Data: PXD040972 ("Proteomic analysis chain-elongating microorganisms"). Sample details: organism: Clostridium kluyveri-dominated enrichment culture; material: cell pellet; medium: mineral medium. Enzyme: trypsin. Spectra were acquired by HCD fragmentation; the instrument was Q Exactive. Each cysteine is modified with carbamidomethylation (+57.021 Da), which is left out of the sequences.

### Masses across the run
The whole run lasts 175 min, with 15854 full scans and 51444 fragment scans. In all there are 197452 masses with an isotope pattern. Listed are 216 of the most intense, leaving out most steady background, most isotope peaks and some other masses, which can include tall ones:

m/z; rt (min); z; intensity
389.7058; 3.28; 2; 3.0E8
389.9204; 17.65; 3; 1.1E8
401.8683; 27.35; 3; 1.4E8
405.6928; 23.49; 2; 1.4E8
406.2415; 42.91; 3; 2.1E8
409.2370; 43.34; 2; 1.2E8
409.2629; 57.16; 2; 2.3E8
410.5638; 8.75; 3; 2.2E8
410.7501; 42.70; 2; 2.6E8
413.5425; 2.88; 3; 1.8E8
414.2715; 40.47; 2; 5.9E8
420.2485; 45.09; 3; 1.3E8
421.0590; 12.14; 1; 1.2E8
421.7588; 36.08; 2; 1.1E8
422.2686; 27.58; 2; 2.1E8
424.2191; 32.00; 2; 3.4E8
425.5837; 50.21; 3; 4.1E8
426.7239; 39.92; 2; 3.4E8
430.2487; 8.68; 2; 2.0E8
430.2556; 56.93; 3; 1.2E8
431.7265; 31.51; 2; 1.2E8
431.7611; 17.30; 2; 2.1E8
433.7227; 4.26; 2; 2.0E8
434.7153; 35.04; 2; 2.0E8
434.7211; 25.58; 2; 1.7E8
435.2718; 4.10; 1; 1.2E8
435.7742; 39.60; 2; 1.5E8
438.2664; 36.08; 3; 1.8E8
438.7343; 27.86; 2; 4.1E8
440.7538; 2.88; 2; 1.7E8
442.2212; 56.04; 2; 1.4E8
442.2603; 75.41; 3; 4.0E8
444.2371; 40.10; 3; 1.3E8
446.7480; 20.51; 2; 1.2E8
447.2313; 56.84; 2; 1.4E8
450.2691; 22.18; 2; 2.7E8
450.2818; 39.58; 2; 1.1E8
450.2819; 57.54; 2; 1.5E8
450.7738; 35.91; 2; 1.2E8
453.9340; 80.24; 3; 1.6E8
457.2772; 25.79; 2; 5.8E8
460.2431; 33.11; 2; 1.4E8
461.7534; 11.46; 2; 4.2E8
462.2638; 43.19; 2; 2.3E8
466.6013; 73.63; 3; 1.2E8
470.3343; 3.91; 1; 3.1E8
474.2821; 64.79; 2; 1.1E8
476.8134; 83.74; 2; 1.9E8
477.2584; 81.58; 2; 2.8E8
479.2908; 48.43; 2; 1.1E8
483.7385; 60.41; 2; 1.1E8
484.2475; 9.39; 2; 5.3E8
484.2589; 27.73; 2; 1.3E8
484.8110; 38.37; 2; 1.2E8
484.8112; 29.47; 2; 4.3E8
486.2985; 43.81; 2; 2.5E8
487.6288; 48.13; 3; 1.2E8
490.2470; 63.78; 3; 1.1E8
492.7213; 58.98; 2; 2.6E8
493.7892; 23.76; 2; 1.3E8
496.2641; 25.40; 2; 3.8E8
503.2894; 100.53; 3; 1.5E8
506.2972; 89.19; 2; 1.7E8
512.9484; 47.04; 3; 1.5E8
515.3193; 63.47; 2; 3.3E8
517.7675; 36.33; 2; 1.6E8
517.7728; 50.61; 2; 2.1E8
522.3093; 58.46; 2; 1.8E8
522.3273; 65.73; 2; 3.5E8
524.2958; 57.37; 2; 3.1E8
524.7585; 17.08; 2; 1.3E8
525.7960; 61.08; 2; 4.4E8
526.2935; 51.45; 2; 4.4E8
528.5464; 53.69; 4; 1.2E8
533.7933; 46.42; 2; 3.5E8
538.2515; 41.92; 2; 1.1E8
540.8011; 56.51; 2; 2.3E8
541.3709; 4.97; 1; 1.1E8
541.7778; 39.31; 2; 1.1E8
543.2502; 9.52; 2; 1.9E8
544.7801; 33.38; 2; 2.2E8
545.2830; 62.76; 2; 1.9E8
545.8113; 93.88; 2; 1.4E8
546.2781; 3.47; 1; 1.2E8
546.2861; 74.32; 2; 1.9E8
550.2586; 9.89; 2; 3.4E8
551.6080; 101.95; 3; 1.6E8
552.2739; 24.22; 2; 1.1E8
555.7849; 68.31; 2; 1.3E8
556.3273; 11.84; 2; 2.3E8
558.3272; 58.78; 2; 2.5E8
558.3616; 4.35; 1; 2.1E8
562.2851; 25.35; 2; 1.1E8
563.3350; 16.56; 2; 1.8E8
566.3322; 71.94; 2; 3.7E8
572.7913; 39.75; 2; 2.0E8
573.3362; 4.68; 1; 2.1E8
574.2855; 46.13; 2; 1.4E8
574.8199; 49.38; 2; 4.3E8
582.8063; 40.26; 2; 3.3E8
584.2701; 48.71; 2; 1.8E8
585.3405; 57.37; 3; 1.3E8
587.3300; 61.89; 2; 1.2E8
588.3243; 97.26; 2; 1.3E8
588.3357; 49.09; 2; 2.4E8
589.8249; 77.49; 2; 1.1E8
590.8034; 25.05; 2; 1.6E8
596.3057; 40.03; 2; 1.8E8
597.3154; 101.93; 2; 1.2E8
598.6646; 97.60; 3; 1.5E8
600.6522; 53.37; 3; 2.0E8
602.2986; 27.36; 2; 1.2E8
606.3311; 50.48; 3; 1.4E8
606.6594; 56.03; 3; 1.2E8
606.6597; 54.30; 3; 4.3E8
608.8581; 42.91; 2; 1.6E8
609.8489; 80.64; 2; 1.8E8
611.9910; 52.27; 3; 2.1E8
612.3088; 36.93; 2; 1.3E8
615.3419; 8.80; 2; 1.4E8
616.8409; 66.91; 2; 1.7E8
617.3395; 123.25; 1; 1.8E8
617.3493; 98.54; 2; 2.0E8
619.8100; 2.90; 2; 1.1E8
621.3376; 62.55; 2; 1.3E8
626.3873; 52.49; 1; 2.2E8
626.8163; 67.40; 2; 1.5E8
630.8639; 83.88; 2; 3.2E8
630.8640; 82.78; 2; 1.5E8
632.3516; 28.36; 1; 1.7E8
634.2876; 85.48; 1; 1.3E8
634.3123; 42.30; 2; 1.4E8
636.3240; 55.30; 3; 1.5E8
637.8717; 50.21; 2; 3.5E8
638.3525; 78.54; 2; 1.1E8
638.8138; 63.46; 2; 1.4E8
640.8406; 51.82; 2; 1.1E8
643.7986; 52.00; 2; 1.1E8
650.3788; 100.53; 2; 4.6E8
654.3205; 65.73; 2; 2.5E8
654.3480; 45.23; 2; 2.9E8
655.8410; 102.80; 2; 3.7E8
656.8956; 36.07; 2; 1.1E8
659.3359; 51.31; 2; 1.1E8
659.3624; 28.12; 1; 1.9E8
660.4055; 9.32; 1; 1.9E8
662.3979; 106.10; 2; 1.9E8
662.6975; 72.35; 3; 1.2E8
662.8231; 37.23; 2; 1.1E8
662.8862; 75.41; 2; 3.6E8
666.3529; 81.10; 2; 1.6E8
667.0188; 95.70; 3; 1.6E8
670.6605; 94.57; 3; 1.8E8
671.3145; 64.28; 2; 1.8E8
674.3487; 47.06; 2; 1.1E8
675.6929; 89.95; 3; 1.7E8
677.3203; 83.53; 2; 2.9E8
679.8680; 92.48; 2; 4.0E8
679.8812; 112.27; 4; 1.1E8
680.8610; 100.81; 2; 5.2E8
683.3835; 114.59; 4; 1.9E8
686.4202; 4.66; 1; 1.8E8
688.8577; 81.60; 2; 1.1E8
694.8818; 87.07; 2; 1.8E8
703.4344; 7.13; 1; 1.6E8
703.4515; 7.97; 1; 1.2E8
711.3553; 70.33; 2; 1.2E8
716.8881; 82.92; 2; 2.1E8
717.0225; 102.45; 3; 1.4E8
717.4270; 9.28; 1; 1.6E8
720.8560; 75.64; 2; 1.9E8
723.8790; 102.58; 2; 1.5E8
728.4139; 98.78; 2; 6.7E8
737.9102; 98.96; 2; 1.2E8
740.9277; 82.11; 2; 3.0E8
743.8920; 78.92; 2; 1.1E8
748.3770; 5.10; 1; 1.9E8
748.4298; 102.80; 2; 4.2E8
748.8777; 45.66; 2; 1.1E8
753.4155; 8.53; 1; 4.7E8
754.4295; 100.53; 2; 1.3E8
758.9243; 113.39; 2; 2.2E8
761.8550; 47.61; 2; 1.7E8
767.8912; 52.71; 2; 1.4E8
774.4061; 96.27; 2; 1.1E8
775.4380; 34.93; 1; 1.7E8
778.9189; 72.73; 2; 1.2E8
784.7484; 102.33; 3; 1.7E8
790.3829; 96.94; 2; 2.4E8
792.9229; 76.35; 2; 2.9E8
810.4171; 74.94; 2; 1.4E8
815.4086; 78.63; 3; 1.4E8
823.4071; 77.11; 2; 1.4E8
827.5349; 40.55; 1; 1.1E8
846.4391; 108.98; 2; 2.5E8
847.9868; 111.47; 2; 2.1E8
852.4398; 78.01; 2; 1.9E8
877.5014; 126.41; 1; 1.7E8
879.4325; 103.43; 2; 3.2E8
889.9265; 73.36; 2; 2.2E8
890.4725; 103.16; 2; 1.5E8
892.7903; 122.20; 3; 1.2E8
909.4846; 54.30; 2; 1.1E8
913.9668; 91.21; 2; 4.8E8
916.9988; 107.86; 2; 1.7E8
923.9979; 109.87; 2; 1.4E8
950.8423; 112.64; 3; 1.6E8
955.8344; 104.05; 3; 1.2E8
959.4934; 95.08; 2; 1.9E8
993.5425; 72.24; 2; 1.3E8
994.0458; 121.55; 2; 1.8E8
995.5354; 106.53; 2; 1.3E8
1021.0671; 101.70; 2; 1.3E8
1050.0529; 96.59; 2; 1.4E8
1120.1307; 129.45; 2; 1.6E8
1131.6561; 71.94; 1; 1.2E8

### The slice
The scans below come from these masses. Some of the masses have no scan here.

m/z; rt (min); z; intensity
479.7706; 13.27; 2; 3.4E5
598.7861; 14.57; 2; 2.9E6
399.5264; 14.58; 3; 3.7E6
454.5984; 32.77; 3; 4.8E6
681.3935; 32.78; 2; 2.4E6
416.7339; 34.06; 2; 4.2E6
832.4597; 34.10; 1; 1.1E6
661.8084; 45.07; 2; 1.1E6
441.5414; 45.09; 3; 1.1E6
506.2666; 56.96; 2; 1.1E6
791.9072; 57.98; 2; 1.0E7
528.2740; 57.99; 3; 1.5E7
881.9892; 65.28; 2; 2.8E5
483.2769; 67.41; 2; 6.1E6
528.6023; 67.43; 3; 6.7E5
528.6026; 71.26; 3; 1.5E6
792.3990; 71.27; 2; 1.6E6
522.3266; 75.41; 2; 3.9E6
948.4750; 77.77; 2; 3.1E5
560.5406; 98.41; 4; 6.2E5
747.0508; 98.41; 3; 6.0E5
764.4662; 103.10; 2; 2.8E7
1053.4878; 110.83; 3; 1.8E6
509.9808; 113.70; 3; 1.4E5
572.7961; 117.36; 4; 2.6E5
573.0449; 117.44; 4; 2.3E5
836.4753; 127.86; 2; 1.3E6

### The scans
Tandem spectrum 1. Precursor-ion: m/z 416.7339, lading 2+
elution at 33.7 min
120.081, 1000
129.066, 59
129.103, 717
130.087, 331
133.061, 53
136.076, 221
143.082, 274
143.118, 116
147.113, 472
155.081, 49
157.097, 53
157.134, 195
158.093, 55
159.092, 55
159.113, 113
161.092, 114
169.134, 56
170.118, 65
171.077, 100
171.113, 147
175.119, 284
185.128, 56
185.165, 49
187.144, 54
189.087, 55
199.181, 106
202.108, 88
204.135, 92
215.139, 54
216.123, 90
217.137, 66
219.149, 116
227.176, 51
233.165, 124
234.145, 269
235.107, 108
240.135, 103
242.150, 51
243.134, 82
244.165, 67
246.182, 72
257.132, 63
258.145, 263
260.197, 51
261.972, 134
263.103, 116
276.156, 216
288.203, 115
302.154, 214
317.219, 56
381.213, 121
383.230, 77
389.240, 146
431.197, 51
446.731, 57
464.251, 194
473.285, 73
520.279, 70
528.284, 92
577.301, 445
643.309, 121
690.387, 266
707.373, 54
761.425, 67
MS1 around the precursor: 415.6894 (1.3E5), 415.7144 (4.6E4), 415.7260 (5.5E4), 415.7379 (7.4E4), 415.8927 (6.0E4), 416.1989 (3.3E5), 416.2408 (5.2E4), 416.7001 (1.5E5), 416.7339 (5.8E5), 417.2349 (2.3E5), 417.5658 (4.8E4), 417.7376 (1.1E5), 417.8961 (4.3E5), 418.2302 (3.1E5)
Labelled peaks: 147.113 is y1+ +K, 276.156 is y2+ +E, 389.240 is y3+ +I, 520.279 is y4+ +M, 577.301 is y5+ +G, 690.387 is y6+ +L, 761.425 is y7+ +A, 381.213 is y7++, 143.082 is b2+ +AA, 129.103 is y1-H2O+, 130.087 is y1-NH3+, 258.145 is y2-H2O+, 242.150 is int(ALG), 302.154 is int(LGM), 431.197 is int(GMIE)
Sequences that fit:
1. AALGMIEK (0.99)

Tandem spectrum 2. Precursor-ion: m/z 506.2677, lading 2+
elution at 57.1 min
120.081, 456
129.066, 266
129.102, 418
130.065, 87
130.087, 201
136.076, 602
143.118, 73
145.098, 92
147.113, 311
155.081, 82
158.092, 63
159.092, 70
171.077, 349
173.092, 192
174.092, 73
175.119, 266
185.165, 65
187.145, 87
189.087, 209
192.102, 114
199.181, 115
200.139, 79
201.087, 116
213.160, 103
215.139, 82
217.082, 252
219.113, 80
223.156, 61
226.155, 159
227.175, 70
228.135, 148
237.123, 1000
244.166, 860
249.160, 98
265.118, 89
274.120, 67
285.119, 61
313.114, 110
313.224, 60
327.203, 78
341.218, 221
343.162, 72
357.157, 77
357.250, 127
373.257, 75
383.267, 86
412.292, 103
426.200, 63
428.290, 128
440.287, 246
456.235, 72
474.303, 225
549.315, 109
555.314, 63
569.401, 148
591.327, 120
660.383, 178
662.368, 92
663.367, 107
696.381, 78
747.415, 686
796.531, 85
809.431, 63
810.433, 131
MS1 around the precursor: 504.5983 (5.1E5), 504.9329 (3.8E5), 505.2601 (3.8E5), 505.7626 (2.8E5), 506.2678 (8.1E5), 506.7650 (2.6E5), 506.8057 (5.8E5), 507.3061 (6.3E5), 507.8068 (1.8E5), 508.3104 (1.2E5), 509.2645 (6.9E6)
Labelled peaks: 175.119 is y1+ +R, 373.257 is y3+ +VV, 474.303 is y4+ +T, 660.383 is y5+ +W, 747.415 is y6+ +S, 265.118 is b2+ +TY, 158.092 is y1-NH3+, 237.123 is a2+, 136.076 is Imm-Y, 159.092 is Imm-W
Sequences that fit:
1. TYSWTVVR (0.85)
2. another sequence or form (0.15)

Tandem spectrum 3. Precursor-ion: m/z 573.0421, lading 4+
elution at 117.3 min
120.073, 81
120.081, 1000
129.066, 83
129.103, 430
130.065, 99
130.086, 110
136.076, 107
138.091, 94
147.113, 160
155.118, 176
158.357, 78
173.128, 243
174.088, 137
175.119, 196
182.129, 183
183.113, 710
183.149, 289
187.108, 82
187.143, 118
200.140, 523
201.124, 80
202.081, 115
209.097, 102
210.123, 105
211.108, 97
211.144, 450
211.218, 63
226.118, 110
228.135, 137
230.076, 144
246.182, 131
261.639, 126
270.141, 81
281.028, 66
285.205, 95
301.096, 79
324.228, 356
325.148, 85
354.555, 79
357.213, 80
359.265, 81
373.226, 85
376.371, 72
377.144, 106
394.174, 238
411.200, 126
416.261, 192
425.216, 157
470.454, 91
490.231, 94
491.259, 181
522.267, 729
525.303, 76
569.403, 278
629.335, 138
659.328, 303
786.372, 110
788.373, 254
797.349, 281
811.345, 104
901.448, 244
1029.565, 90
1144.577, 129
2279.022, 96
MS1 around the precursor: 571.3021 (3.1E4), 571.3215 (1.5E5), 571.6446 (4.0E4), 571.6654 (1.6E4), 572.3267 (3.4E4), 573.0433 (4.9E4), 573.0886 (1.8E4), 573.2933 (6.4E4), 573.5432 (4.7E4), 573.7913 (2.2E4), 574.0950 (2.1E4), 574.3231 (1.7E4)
Labelled peaks: 175.119 is y1+ +R, 425.216 is y3+ +YS, 522.267 is y4+ +P, 261.639 is y4++, 659.328 is y5+ +H, 788.373 is y6+ +E, 901.448 is y7+ +L, 1029.565 is y8+ +K, 1144.577 is y9+ +D, 629.335 is y10++ +L, 228.135 is b2+ +QV, 210.123 is b2-H2O+, 211.108 is b2-NH3+, 325.148 is b3-NH3+, 411.200 is b4-H2O+, 786.372 is b7-H2O+, 200.140 is a2+, 357.213 is int(LDK), 120.081 is Imm-F, 136.076 is Imm-Y
Sequences that fit:
1. QVNSLFDN[+0.9840]LLDKLEHPYSR (0.80)
2. QVNSLFDNLLDKLEHPYSR with an M+1 precursor (0.05)
The extra dalton could be deamidation or an isotope peak.

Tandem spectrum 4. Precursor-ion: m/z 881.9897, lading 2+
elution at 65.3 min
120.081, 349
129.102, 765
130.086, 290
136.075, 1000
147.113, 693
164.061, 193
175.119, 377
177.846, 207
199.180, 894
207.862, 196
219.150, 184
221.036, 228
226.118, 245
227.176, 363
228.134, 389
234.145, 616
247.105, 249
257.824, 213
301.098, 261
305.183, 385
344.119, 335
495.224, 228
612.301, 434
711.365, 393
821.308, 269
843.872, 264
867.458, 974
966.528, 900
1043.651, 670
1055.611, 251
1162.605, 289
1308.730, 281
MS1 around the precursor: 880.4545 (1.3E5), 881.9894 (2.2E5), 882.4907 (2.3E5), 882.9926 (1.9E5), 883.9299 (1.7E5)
Labelled peaks: 147.113 is y1+ +K, 234.145 is y2+ +S, 305.183 is y3+ +A, 612.301 is y6+ +GSY, 711.365 is y7+ +V, 867.458 is y9+ +GV, 966.528 is y10+ +V, 1308.730 is y13+ +N[+0.9840]KV, 227.176 is b2+ +LI, 129.102 is y1-H2O+, 130.086 is y1-NH3+, 199.180 is a2+, 228.134 is int(IN), 344.119 is int(NNN[+0.9840]), 136.075 is Imm-Y
Sequences that fit:
1. LINNN[+0.9840]KVVGVVGSYASK (0.65)
2. LINN[+0.9840]NKVVGVVGSYASK (0.15)
3. LIN[+0.9840]NNKVVGVVGSYASK (0.10)

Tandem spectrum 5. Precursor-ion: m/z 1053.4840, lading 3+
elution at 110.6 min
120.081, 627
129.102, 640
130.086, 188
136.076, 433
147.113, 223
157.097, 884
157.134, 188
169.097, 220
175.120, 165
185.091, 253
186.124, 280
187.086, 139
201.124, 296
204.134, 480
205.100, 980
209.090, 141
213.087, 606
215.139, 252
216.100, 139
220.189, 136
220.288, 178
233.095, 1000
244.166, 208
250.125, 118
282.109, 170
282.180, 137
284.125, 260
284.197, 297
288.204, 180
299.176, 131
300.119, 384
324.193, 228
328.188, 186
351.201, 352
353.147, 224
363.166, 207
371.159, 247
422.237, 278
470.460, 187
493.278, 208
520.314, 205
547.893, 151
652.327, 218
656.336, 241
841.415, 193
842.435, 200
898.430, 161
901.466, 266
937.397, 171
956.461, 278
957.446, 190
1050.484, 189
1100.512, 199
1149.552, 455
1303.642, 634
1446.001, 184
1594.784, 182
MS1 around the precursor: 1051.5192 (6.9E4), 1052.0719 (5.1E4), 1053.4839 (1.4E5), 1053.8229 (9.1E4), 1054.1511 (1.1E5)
Labelled peaks: 147.113 is y1+ +K, 204.134 is y2+ +G, 351.201 is y3+ +F, 422.237 is y4+ +A, 493.278 is y5+ +A, 656.336 is y6+ +Y, 841.415 is y8+ +GQ, 956.461 is y9+ +D, 1303.642 is y12+ +PHL, 652.327 is y12++, 233.095 is b2+ +TM, 129.102 is y1-H2O+, 130.086 is y1-NH3+, 186.124 is y2-H2O+, 205.100 is a2+, 216.100 is int(SAG), 282.109 is int(PDS-H2O), 284.125 is int(APD), 300.119 is int(PDS), 363.166 is int(SQF), 371.159 is int(APDS), 120.081 is Imm-F, 136.076 is Imm-Y
Sequences that fit:
1. TMAPDSAGSQFFIMAN[+0.9840]NAPHLDGQYAAFGK (0.35)
2. TMAPDSAGSQFFIMANN[+0.9840]APHLDGQYAAFGK (0.30)
3. TMAPDSAGSQFFIMANNAPHLDGQYAAFGK with an M+1 precursor (0.15)
4. TMAPDSAGSQ[+0.9840]FFIMANNAPHLDGQYAAFGK (0.10)
The extra dalton could be deamidation or an isotope peak.

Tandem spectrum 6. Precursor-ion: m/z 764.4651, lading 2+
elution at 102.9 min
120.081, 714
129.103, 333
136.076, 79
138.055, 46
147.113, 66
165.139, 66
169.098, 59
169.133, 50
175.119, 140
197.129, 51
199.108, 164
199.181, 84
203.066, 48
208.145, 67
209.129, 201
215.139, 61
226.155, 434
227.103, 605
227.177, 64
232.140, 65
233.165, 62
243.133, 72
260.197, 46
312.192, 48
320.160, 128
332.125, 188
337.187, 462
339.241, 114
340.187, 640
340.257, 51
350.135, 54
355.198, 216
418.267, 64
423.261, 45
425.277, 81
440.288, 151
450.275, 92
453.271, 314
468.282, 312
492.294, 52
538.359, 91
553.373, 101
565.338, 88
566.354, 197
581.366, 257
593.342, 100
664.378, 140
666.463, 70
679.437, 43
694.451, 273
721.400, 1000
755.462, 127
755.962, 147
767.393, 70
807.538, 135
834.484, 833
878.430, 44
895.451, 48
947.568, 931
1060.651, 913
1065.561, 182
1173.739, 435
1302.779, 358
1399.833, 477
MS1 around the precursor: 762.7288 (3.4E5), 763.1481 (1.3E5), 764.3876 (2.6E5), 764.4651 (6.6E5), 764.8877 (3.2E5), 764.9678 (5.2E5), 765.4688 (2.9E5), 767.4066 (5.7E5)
Labelled peaks: 175.119 is y1+ +R, 232.140 is y2+ +G, 492.294 is y4+ +FI, 593.342 is y5+ +T, 664.378 is y6+ +A, 721.400 is y7+ +G, 834.484 is y8+ +I, 947.568 is y9+ +L, 1060.651 is y10+ +L, 1173.739 is y11+ +I, 1302.779 is y12+ +E, 1399.833 is y13+ +P, 226.155 is b2+ +KP, 355.198 is b3+ +E, 468.282 is b4+ +I, 581.366 is b5+ +L, 694.451 is b6+ +L, 807.538 is b7+ +I, 208.145 is b2-H2O+, 209.129 is b2-NH3+, 337.187 is b3-H2O+, 450.275 is b4-H2O+, 440.288 is a4+, 553.373 is a5+, 755.462 is precursor-H2O++, 199.108 is int(PE-CO), 199.181 is int(IL-CO), 215.139 is int(EI-CO), 227.103 is int(PE), 227.177 is int(IL), 243.133 is int(EI), 320.160 is int(ATF), 340.187 is int(PEI), 340.257 is int(ILL), 453.271 is int(PEIL), 566.354 is int(PEILL), 679.437 is int(PEILLI), 120.081 is Imm-F, 755.962 is precursor-H2O++ isotope
Sequences that fit:
1. KPEILLIGATFIGR (0.99)

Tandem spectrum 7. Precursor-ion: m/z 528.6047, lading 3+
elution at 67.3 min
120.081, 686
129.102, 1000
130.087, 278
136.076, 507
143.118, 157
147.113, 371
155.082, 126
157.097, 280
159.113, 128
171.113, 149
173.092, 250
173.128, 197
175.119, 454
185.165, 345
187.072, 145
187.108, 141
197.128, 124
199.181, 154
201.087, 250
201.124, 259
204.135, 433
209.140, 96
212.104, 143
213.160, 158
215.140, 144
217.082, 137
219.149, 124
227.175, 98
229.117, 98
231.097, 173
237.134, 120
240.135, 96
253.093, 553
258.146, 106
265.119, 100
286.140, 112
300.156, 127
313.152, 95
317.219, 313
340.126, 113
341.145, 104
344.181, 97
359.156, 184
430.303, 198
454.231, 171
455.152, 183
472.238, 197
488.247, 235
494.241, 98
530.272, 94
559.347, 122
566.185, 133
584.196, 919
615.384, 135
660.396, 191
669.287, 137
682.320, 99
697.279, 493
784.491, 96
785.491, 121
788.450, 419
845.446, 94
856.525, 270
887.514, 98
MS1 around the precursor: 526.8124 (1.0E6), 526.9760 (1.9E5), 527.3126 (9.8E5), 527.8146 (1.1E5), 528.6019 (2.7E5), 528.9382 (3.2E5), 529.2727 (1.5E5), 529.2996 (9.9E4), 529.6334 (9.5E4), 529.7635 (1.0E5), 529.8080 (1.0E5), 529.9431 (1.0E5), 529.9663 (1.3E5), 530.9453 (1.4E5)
Labelled peaks: 147.113 is y1+ +K, 204.135 is y2+ +G, 317.219 is y3+ +I, 159.113 is y3++, 430.303 is y4+ +I, 559.347 is y5+ +E, 660.396 is y6+ +T, 788.450 is y8+ +GA, 887.514 is y9+ +V, 253.093 is b2+ +N[+0.9840]H, 340.126 is b3+ +S, 455.152 is b4+ +D, 584.196 is b5+ +E, 697.279 is b6+ +I, 129.102 is y1-H2O+, 130.087 is y1-NH3+, 187.108 is y2-NH3+, 566.185 is b5-H2O+, 682.320 is b13-NH3++, 669.287 is a6+, 344.181 is int(TEI), 359.156 is int(GATE)
Sequences that fit:
1. N[+0.9840]HSDEIVGATEIIGK (0.98)

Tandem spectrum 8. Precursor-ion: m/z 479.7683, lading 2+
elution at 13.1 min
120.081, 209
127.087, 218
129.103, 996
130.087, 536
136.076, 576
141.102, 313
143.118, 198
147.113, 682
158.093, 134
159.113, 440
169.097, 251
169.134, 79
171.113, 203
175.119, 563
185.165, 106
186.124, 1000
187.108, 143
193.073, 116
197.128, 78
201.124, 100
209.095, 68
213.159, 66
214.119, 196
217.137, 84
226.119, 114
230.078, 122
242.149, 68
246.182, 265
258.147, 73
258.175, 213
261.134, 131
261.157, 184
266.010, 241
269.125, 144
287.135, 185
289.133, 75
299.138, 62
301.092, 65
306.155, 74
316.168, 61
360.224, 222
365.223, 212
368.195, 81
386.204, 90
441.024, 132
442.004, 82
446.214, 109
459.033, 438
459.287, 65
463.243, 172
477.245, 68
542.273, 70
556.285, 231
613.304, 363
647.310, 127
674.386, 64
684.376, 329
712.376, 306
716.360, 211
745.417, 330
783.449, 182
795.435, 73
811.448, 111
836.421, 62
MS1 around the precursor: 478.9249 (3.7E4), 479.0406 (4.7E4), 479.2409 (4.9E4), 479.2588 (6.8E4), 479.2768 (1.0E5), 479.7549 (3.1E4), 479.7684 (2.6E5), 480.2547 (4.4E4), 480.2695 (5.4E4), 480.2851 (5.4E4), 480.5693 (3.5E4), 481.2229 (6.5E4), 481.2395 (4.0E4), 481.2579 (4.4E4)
Labelled peaks: 147.113 is y1+ +K, 261.157 is y2+ +N, 360.224 is y3+ +V, 674.386 is y6+ +NTV, 745.417 is y7+ +A, 214.119 is b2+ +NV, 129.103 is y1-H2O+, 130.087 is y1-NH3+, 186.124 is a2+, 269.125 is int(ANT-H2O), 287.135 is int(ANT), 386.204 is int(VANT)
Sequences that fit:
1. NVANTVVNK (0.90)

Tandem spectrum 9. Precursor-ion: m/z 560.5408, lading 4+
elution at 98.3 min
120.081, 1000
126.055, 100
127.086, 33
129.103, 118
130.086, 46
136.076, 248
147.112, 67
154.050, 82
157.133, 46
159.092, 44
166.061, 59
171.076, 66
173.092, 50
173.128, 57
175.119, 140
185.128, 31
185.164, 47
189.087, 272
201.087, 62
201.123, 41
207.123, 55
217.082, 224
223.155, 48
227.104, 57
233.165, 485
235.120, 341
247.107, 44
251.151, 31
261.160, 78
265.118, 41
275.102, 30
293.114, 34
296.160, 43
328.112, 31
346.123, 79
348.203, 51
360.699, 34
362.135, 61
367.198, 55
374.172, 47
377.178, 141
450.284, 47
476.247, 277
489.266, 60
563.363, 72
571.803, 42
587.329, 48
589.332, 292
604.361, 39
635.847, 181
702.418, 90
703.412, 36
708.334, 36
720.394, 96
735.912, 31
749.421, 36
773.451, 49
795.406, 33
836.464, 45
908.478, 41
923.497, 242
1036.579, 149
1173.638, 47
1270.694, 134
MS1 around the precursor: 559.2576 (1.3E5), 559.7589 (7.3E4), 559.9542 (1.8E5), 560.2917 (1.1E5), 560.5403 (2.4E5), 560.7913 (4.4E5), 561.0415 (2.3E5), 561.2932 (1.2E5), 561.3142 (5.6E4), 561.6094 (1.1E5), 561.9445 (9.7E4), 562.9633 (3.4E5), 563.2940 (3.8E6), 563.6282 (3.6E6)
Labelled peaks: 147.112 is y1+ +K, 450.284 is y3+ +FR, 563.363 is y4+ +I, 836.464 is y7+ +TGD, 923.497 is y8+ +S, 1036.579 is y9+ +I, 1173.638 is y10+ +H, 587.329 is y10++, 1270.694 is y11+ +P, 635.847 is y11++, 735.912 is y13++ +SI, 261.160 is b2+ +FI, 129.103 is y1-H2O+, 130.086 is y1-NH3+, 233.165 is a2+, 171.076 is int(ST-H2O), 173.128 is int(IS-CO), 189.087 is int(ST), 201.123 is int(IS), 207.123 is int(PH-CO), 217.082 is int(SE), 223.155 is int(HI-CO), 235.120 is int(PH), 251.151 is int(HI), 265.118 is int(EY-CO), 275.102 is int(EY-H2O), 293.114 is int(EY), 328.112 is int(SEE-H2O), 346.123 is int(SEE), 348.203 is int(IPH), 120.081 is Imm-F, 136.076 is Imm-Y
Sequences that fit:
1. FISEEYSIPHISTGDIFRK (0.99)

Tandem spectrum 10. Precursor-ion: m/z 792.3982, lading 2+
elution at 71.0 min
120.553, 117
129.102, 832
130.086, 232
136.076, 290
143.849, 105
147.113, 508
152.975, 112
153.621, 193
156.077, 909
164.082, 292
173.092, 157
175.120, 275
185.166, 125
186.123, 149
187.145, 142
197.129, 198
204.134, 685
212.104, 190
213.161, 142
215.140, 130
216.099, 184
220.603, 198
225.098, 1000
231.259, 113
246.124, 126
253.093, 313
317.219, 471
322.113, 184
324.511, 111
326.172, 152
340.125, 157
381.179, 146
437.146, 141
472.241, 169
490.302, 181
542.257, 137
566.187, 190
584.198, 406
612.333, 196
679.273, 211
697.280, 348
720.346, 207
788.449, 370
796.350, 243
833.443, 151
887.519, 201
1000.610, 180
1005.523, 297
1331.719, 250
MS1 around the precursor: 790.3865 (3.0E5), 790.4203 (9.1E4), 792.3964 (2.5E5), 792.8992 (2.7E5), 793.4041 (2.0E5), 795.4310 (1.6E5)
Same neutral mass as scan 7, in a different charge state, but 4 min later. Shared peaks include scan 7's b3+, b5+, b6+, y1+, y2+, y3+, y8+ and y9+.
Labelled peaks: 147.113 is y1+ +K, 204.134 is y2+ +G, 317.219 is y3+ +I, 788.449 is y8+, 887.519 is y9+ +V, 1000.610 is y10+ +I, 1331.719 is y13+ +SDE, 253.093 is b2+ +N[+0.9840]H, 340.125 is b3+ +S, 584.198 is b5+ +DE, 697.280 is b6+ +I, 796.350 is b7+ +V, 129.102 is y1-H2O+, 130.086 is y1-NH3+, 186.123 is y2-H2O+, 322.113 is b3-H2O+, 437.146 is b4-H2O+, 566.187 is b5-H2O+, 679.273 is b6-H2O+, 225.098 is a2+, 173.092 is int(AT), 185.166 is int(IV-CO), 213.161 is int(IV)
Sequences that fit:
1. N[+0.9840]HSDEIVGATEIIGK (0.99)

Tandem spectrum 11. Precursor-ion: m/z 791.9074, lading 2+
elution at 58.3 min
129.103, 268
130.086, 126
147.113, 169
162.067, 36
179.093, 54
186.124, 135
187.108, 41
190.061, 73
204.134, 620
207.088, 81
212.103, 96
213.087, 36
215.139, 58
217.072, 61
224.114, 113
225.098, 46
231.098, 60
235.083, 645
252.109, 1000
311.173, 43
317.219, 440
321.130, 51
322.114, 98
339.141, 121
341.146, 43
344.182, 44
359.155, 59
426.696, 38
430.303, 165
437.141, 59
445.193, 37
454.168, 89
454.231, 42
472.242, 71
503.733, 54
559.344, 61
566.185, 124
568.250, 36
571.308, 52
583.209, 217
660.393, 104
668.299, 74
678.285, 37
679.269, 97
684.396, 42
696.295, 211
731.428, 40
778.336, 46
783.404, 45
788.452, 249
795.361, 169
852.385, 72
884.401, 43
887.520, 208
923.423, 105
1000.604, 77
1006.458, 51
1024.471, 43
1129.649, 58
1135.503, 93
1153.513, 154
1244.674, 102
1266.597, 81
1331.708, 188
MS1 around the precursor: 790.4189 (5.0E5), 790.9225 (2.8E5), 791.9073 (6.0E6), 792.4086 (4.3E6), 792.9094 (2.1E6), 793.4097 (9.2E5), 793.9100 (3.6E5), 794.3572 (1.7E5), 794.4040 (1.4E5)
Compared with scan 10, the neutral mass is about 0.98 Da lighter. Recurring here: scan 10's y1+, y2+, y3+, y8+, y9+, y10+ and y13+. Shifted by that mass: scan 10's b2+ to 252.109, b3+ to 339.141, b5+ to 583.209, b6+ to 696.295, b7+ to 795.361.
Labelled peaks: 147.113 is y1+ +K, 204.134 is y2+ +G, 317.219 is y3+ +I, 430.303 is y4+ +I, 559.344 is y5+ +E, 660.393 is y6+ +T, 731.428 is y7+ +A, 788.452 is y8+ +G, 887.520 is y9+ +V, 1000.604 is y10+ +I, 1129.649 is y11+ +E, 1244.674 is y12+ +D, 1331.708 is y13+ +S, 252.109 is b2+ +NH, 339.141 is b3+ +S, 454.168 is b4+ +D, 583.209 is b5+ +E, 696.295 is b6+ +I, 795.361 is b7+ +V, 852.385 is b8+ +G, 426.696 is b8++, 923.423 is b9+ +A, 1024.471 is b10+ +T, 1153.513 is b11+ +E, 1266.597 is b12+ +I, 129.103 is y1-H2O+, 130.086 is y1-NH3+, 186.124 is y2-H2O+, 187.108 is y2-NH3+, 235.083 is b2-NH3+, 321.130 is b3-H2O+, 322.114 is b3-NH3+, 437.141 is b4-NH3+, 566.185 is b5-NH3+, 678.285 is b6-H2O+, 679.269 is b6-NH3+, 778.336 is b7-NH3+, 1006.458 is b10-H2O+, 503.733 is b10-H2O++, 1135.503 is b11-H2O+, 568.250 is b11-H2O++, 224.114 is a2+, 668.299 is a6+, 207.088 is int(HS-H2O), 213.087 is int(TE-H2O), 225.098 is int(HS), 231.098 is int(TE), 344.182 is int(TEI), 359.155 is int(GATE), 445.193 is int(SDEI)
Sequences that fit:
1. NHSDEIVGATEIIGK (0.99)

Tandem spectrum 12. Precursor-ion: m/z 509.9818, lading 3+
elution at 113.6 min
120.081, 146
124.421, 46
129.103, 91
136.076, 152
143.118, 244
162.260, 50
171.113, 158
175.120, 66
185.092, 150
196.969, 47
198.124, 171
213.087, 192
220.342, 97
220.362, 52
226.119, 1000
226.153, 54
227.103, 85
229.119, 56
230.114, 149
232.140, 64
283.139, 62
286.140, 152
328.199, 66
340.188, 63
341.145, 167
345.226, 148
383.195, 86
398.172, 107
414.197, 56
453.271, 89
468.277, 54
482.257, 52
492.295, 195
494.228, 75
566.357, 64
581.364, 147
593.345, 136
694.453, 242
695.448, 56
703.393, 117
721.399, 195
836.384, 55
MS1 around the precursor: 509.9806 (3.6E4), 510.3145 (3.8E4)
Same neutral mass as scan 6, at another charge, but 11 min later. Recurring here: that scan's b4+, b5+, b6+, y1+, y2+, y4+, y5+ and y7+.
Labelled peaks: 175.120 is y1+ +R, 232.140 is y2+ +G, 345.226 is y3+ +I, 492.295 is y4+ +F, 593.345 is y5+ +T, 721.399 is y7+ +GA, 226.153 is b2+ +KP, 468.277 is b4+ +EI, 581.364 is b5+ +L, 694.453 is b6+ +L, 328.199 is y3-NH3+, 703.393 is y7-H2O+, 230.114 is int(GAT), 340.188 is int(PEI), 453.271 is int(PEIL), 566.357 is int(PEILL), 120.081 is Imm-F
Sequences that fit:
1. KPEILLIGATFIGR (0.99)

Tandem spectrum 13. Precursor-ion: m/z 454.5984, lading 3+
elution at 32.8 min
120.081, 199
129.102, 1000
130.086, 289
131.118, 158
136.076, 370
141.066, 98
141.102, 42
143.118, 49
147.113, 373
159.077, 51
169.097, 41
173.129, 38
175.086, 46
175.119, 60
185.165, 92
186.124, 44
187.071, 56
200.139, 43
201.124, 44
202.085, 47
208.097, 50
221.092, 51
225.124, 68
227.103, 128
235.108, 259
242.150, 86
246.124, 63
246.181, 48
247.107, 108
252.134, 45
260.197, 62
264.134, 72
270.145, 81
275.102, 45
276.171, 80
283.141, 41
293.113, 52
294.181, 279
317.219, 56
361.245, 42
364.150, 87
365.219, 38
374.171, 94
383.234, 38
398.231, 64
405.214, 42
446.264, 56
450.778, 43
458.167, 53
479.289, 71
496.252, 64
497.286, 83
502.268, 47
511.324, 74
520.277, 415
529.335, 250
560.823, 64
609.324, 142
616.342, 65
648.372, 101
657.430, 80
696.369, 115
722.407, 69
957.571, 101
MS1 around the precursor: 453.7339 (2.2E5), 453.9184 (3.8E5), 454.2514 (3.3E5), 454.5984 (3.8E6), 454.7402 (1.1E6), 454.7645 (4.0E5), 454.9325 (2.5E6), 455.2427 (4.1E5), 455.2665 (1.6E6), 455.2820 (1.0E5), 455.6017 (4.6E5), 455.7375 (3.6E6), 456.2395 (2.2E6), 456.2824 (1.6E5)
Labelled peaks: 147.113 is y1+ +K, 260.197 is y2+ +I, 361.245 is y3+ +T, 529.335 is y5+ +PA, 657.430 is y6+ +K, 450.778 is y9++ +GSV, 957.571 is y10+ +G, 479.289 is y10++, 560.823 is y11++ +Y, 242.150 is b2+ +IQ, 405.214 is b3+ +Y, 129.102 is y1-H2O+, 130.086 is y1-NH3+, 511.324 is y5-H2O+, 616.342 is y12-NH3++, 225.124 is b2-NH3+, 202.085 is int(GGS), 252.134 is int(PAT-H2O), 270.145 is int(PAT), 136.076 is Imm-Y
Sequences that fit:
1. IQYGGSVKPATIK (0.99)

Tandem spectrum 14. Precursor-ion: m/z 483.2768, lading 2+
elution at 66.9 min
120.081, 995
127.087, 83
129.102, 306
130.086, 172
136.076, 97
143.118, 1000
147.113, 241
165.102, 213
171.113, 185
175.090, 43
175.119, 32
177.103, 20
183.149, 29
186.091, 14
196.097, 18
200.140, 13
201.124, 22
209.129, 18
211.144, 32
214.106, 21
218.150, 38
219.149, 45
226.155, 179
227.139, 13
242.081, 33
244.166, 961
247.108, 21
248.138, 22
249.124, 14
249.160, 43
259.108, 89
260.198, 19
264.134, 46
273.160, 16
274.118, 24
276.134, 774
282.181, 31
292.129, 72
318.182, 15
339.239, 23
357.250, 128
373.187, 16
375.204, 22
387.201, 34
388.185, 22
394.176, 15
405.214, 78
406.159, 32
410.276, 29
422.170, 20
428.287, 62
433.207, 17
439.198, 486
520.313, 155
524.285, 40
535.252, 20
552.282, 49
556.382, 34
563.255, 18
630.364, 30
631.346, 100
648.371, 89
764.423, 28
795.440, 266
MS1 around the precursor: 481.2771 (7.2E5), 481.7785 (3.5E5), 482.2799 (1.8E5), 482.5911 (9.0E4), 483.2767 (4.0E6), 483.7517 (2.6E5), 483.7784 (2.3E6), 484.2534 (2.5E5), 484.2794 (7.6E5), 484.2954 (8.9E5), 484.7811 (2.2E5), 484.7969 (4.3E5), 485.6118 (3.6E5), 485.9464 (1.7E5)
Labelled peaks: 147.113 is y1+ +K, 244.166 is y2+ +P, 357.250 is y3+ +L, 520.313 is y4+ +Y, 648.371 is y5+ +Q, 795.440 is y6+ +F, 171.113 is b2+ +AV, 318.182 is b3+ +F, 129.102 is y1-H2O+, 130.086 is y1-NH3+, 226.155 is y2-H2O+, 227.139 is y2-NH3+, 339.239 is y3-H2O+, 631.346 is y5-NH3+, 143.118 is a2+, 183.149 is int(LP-CO), 211.144 is int(LP), 248.138 is int(FQ-CO), 264.134 is int(QY-CO), 276.134 is int(FQ), 292.129 is int(QY), 375.204 is int(VFQ), 405.214 is int(QYL), 439.198 is int(FQY), 552.282 is int(FQYL), 120.081 is Imm-F, 136.076 is Imm-Y
Sequences that fit:
1. AVFQYLPK (0.99)

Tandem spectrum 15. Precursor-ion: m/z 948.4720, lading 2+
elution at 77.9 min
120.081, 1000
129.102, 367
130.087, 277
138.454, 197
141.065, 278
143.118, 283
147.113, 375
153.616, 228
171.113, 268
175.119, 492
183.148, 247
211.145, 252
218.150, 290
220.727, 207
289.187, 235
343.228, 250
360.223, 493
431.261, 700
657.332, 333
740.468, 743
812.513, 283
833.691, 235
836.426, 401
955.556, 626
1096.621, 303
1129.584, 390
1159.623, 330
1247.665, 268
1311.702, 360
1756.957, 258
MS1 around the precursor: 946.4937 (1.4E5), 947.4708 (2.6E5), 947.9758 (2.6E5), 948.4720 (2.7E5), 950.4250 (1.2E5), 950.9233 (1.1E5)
Labelled peaks: 147.113 is y1+ +K, 218.150 is y2+ +A, 289.187 is y3+ +A, 360.223 is y4+ +A, 431.261 is y5+ +A, 740.468 is y8+ +PIV, 955.556 is y11+ +GSA, 1159.623 is y13+ +GM[+15.9949], 171.113 is b2+ +GL, 129.102 is y1-H2O+, 130.087 is y1-NH3+, 143.118 is a2+, 183.148 is int(PI-CO), 211.145 is int(PI), 120.081 is Imm-F
Sequences that fit:
1. GLFSNESGM[+15.9949]GSAPIVAAAAK with an M+2 precursor (0.80)
2. GLFSN[+0.9840]ESGM[+15.9949]GSAPIVAAAAK with an M+1 precursor (0.10)
The extra dalton could be deamidation or an isotope peak.

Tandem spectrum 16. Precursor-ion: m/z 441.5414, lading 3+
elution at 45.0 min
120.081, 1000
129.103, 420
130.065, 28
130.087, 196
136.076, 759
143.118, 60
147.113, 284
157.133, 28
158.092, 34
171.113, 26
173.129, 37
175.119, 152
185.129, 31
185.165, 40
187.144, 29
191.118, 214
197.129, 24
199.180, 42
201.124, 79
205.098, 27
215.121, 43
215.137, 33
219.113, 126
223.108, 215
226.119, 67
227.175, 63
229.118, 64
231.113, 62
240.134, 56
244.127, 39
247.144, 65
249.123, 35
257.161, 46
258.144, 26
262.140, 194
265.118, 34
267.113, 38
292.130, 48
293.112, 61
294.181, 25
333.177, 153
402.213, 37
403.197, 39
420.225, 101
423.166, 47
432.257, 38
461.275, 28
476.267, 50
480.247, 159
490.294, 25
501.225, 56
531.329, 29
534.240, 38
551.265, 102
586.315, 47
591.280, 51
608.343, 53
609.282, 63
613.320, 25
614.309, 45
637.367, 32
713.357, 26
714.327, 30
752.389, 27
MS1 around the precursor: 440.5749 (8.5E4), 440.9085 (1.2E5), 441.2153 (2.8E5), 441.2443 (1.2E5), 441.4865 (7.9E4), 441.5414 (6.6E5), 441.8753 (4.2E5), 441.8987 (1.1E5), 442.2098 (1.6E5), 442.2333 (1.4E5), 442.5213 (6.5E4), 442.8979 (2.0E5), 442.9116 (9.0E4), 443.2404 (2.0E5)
Labelled peaks: 147.113 is y1+ +K, 262.140 is y2+ +D, 333.177 is y3+ +A, 480.247 is y4+ +F, 609.282 is y5+ +E, 257.161 is b2+ +KQ, 420.225 is b3+ +Y, 551.265 is b4+ +M, 714.327 is b5+ +Y, 129.103 is y1-H2O+, 130.087 is y1-NH3+, 244.127 is y2-H2O+, 591.280 is y5-H2O+, 240.134 is b2-NH3+, 120.081 is b2-H2O++, 402.213 is b3-H2O+, 403.197 is b3-NH3+, 534.240 is b4-NH3+, 191.118 is int(FA-CO), 219.113 is int(FA), 265.118 is int(YE-CO), 292.130 is int(QY), 293.112 is int(YE), 136.076 is Imm-Y
Sequences that fit:
1. KQYMYEFADK (0.99)

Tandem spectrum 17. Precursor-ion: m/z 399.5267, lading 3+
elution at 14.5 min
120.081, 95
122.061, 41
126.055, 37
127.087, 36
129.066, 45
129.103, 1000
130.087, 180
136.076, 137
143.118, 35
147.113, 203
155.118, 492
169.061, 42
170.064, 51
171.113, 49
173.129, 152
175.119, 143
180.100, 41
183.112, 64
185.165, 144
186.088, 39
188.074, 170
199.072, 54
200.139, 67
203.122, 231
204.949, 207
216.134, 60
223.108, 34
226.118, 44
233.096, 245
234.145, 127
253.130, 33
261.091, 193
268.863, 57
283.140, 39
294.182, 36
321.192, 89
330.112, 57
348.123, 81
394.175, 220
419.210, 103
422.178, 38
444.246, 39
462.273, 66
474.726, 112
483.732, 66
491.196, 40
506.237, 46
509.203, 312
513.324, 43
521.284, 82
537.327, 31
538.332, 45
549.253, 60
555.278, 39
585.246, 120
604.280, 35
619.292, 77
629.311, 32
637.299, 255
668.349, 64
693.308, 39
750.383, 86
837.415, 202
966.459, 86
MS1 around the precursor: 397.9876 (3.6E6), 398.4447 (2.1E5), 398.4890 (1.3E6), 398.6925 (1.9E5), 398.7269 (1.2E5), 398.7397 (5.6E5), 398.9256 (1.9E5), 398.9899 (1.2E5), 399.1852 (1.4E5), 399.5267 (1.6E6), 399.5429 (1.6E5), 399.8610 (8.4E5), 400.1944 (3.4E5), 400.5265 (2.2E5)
Labelled peaks: 147.113 is y1+ +K, 234.145 is y2+ +S, 394.175 is y3+ +C, 509.203 is y4+ +D, 637.299 is y5+ +K, 750.383 is y6+ +L, 837.415 is y7+ +S, 419.210 is y7++, 966.459 is y8+ +E, 483.732 is y8++, 549.253 is y9++ +M, 129.103 is y1-H2O+, 130.087 is y1-NH3+, 216.134 is y2-H2O+, 491.196 is y4-H2O+, 619.292 is y5-H2O+, 474.726 is y8-H2O++, 203.122 is a2+, 330.112 is int(MES-H2O), 348.123 is int(MES), 444.246 is int(SLKD)
Sequences that fit:
1. VMESLKDCSK (0.99)

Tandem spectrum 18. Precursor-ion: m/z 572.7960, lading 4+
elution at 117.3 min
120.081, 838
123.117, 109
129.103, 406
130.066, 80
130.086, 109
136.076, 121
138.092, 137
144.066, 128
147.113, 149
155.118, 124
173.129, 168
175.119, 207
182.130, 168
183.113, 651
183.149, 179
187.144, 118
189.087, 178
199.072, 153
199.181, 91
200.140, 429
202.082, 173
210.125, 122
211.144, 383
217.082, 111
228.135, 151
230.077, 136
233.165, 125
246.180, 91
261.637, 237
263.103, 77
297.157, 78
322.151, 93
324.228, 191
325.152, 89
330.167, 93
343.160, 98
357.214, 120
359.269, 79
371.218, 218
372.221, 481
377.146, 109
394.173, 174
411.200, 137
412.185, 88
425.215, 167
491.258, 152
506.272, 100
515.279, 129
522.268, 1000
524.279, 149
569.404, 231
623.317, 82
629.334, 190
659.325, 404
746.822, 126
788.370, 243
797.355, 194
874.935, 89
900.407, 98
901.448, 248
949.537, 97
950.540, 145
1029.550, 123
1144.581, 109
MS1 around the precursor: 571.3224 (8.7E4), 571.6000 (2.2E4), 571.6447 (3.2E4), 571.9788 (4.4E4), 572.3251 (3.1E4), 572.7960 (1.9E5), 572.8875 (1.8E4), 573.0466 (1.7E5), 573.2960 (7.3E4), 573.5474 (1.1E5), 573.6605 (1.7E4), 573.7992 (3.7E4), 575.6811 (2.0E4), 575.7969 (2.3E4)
Labelled peaks: 175.119 is y1+ +R, 425.215 is y3+ +YS, 522.268 is y4+ +P, 261.637 is y4++, 659.325 is y5+ +H, 330.167 is y5++, 788.370 is y6+ +E, 901.448 is y7+ +L, 1029.550 is y8+ +K, 515.279 is y8++, 629.334 is y10++ +LD, 228.135 is b2+ +QV, 506.272 is y8-H2O++, 210.125 is b2-H2O+, 325.152 is b3-NH3+, 411.200 is b4-H2O+, 412.185 is b4-NH3+, 524.279 is b5-H2O+, 200.140 is a2+, 1144.581 is precursor++, 202.082 is int(NS), 230.077 is int(DN), 263.103 is int(FD), 343.160 is int(DNL), 357.214 is int(LDK), 377.146 is int(FDN), 120.081 is Imm-F, 136.076 is Imm-Y
Sequences that fit:
1. QVNSLFDNLLDKLEHPYSR (0.99)

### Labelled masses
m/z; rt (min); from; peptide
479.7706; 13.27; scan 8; NVANTVVNK
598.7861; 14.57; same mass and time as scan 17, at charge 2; VMESLKDCSK
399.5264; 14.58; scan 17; VMESLKDCSK
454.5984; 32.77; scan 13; IQYGGSVKPATIK
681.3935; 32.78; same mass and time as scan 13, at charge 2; IQYGGSVKPATIK
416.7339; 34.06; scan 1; AALGMIEK
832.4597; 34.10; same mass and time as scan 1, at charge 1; AALGMIEK
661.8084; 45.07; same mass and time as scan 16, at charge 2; KQYMYEFADK
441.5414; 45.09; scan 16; KQYMYEFADK
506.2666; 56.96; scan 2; TYSWTVVR
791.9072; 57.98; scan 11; NHSDEIVGATEIIGK
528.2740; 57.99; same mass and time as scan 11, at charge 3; NHSDEIVGATEIIGK
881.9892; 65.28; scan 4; LINNN[+0.9840]KVVGVVGSYASK (uncertain)
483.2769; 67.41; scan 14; AVFQYLPK
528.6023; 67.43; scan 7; N[+0.9840]HSDEIVGATEIIGK
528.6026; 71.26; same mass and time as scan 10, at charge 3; N[+0.9840]HSDEIVGATEIIGK
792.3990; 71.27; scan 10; N[+0.9840]HSDEIVGATEIIGK
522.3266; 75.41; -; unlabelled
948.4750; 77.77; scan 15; GLFSNESGM[+15.9949]GSAPIVAAAAK with an M+2 precursor (uncertain)
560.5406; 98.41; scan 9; FISEEYSIPHISTGDIFRK
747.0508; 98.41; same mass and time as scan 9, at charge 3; FISEEYSIPHISTGDIFRK
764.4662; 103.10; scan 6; KPEILLIGATFIGR
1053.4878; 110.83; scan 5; TMAPDSAGSQFFIMAN[+0.9840]NAPHLDGQYAAFGK (uncertain)
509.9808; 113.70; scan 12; KPEILLIGATFIGR
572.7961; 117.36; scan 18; QVNSLFDNLLDKLEHPYSR
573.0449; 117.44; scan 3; QVNSLFDN[+0.9840]LLDKLEHPYSR (uncertain)
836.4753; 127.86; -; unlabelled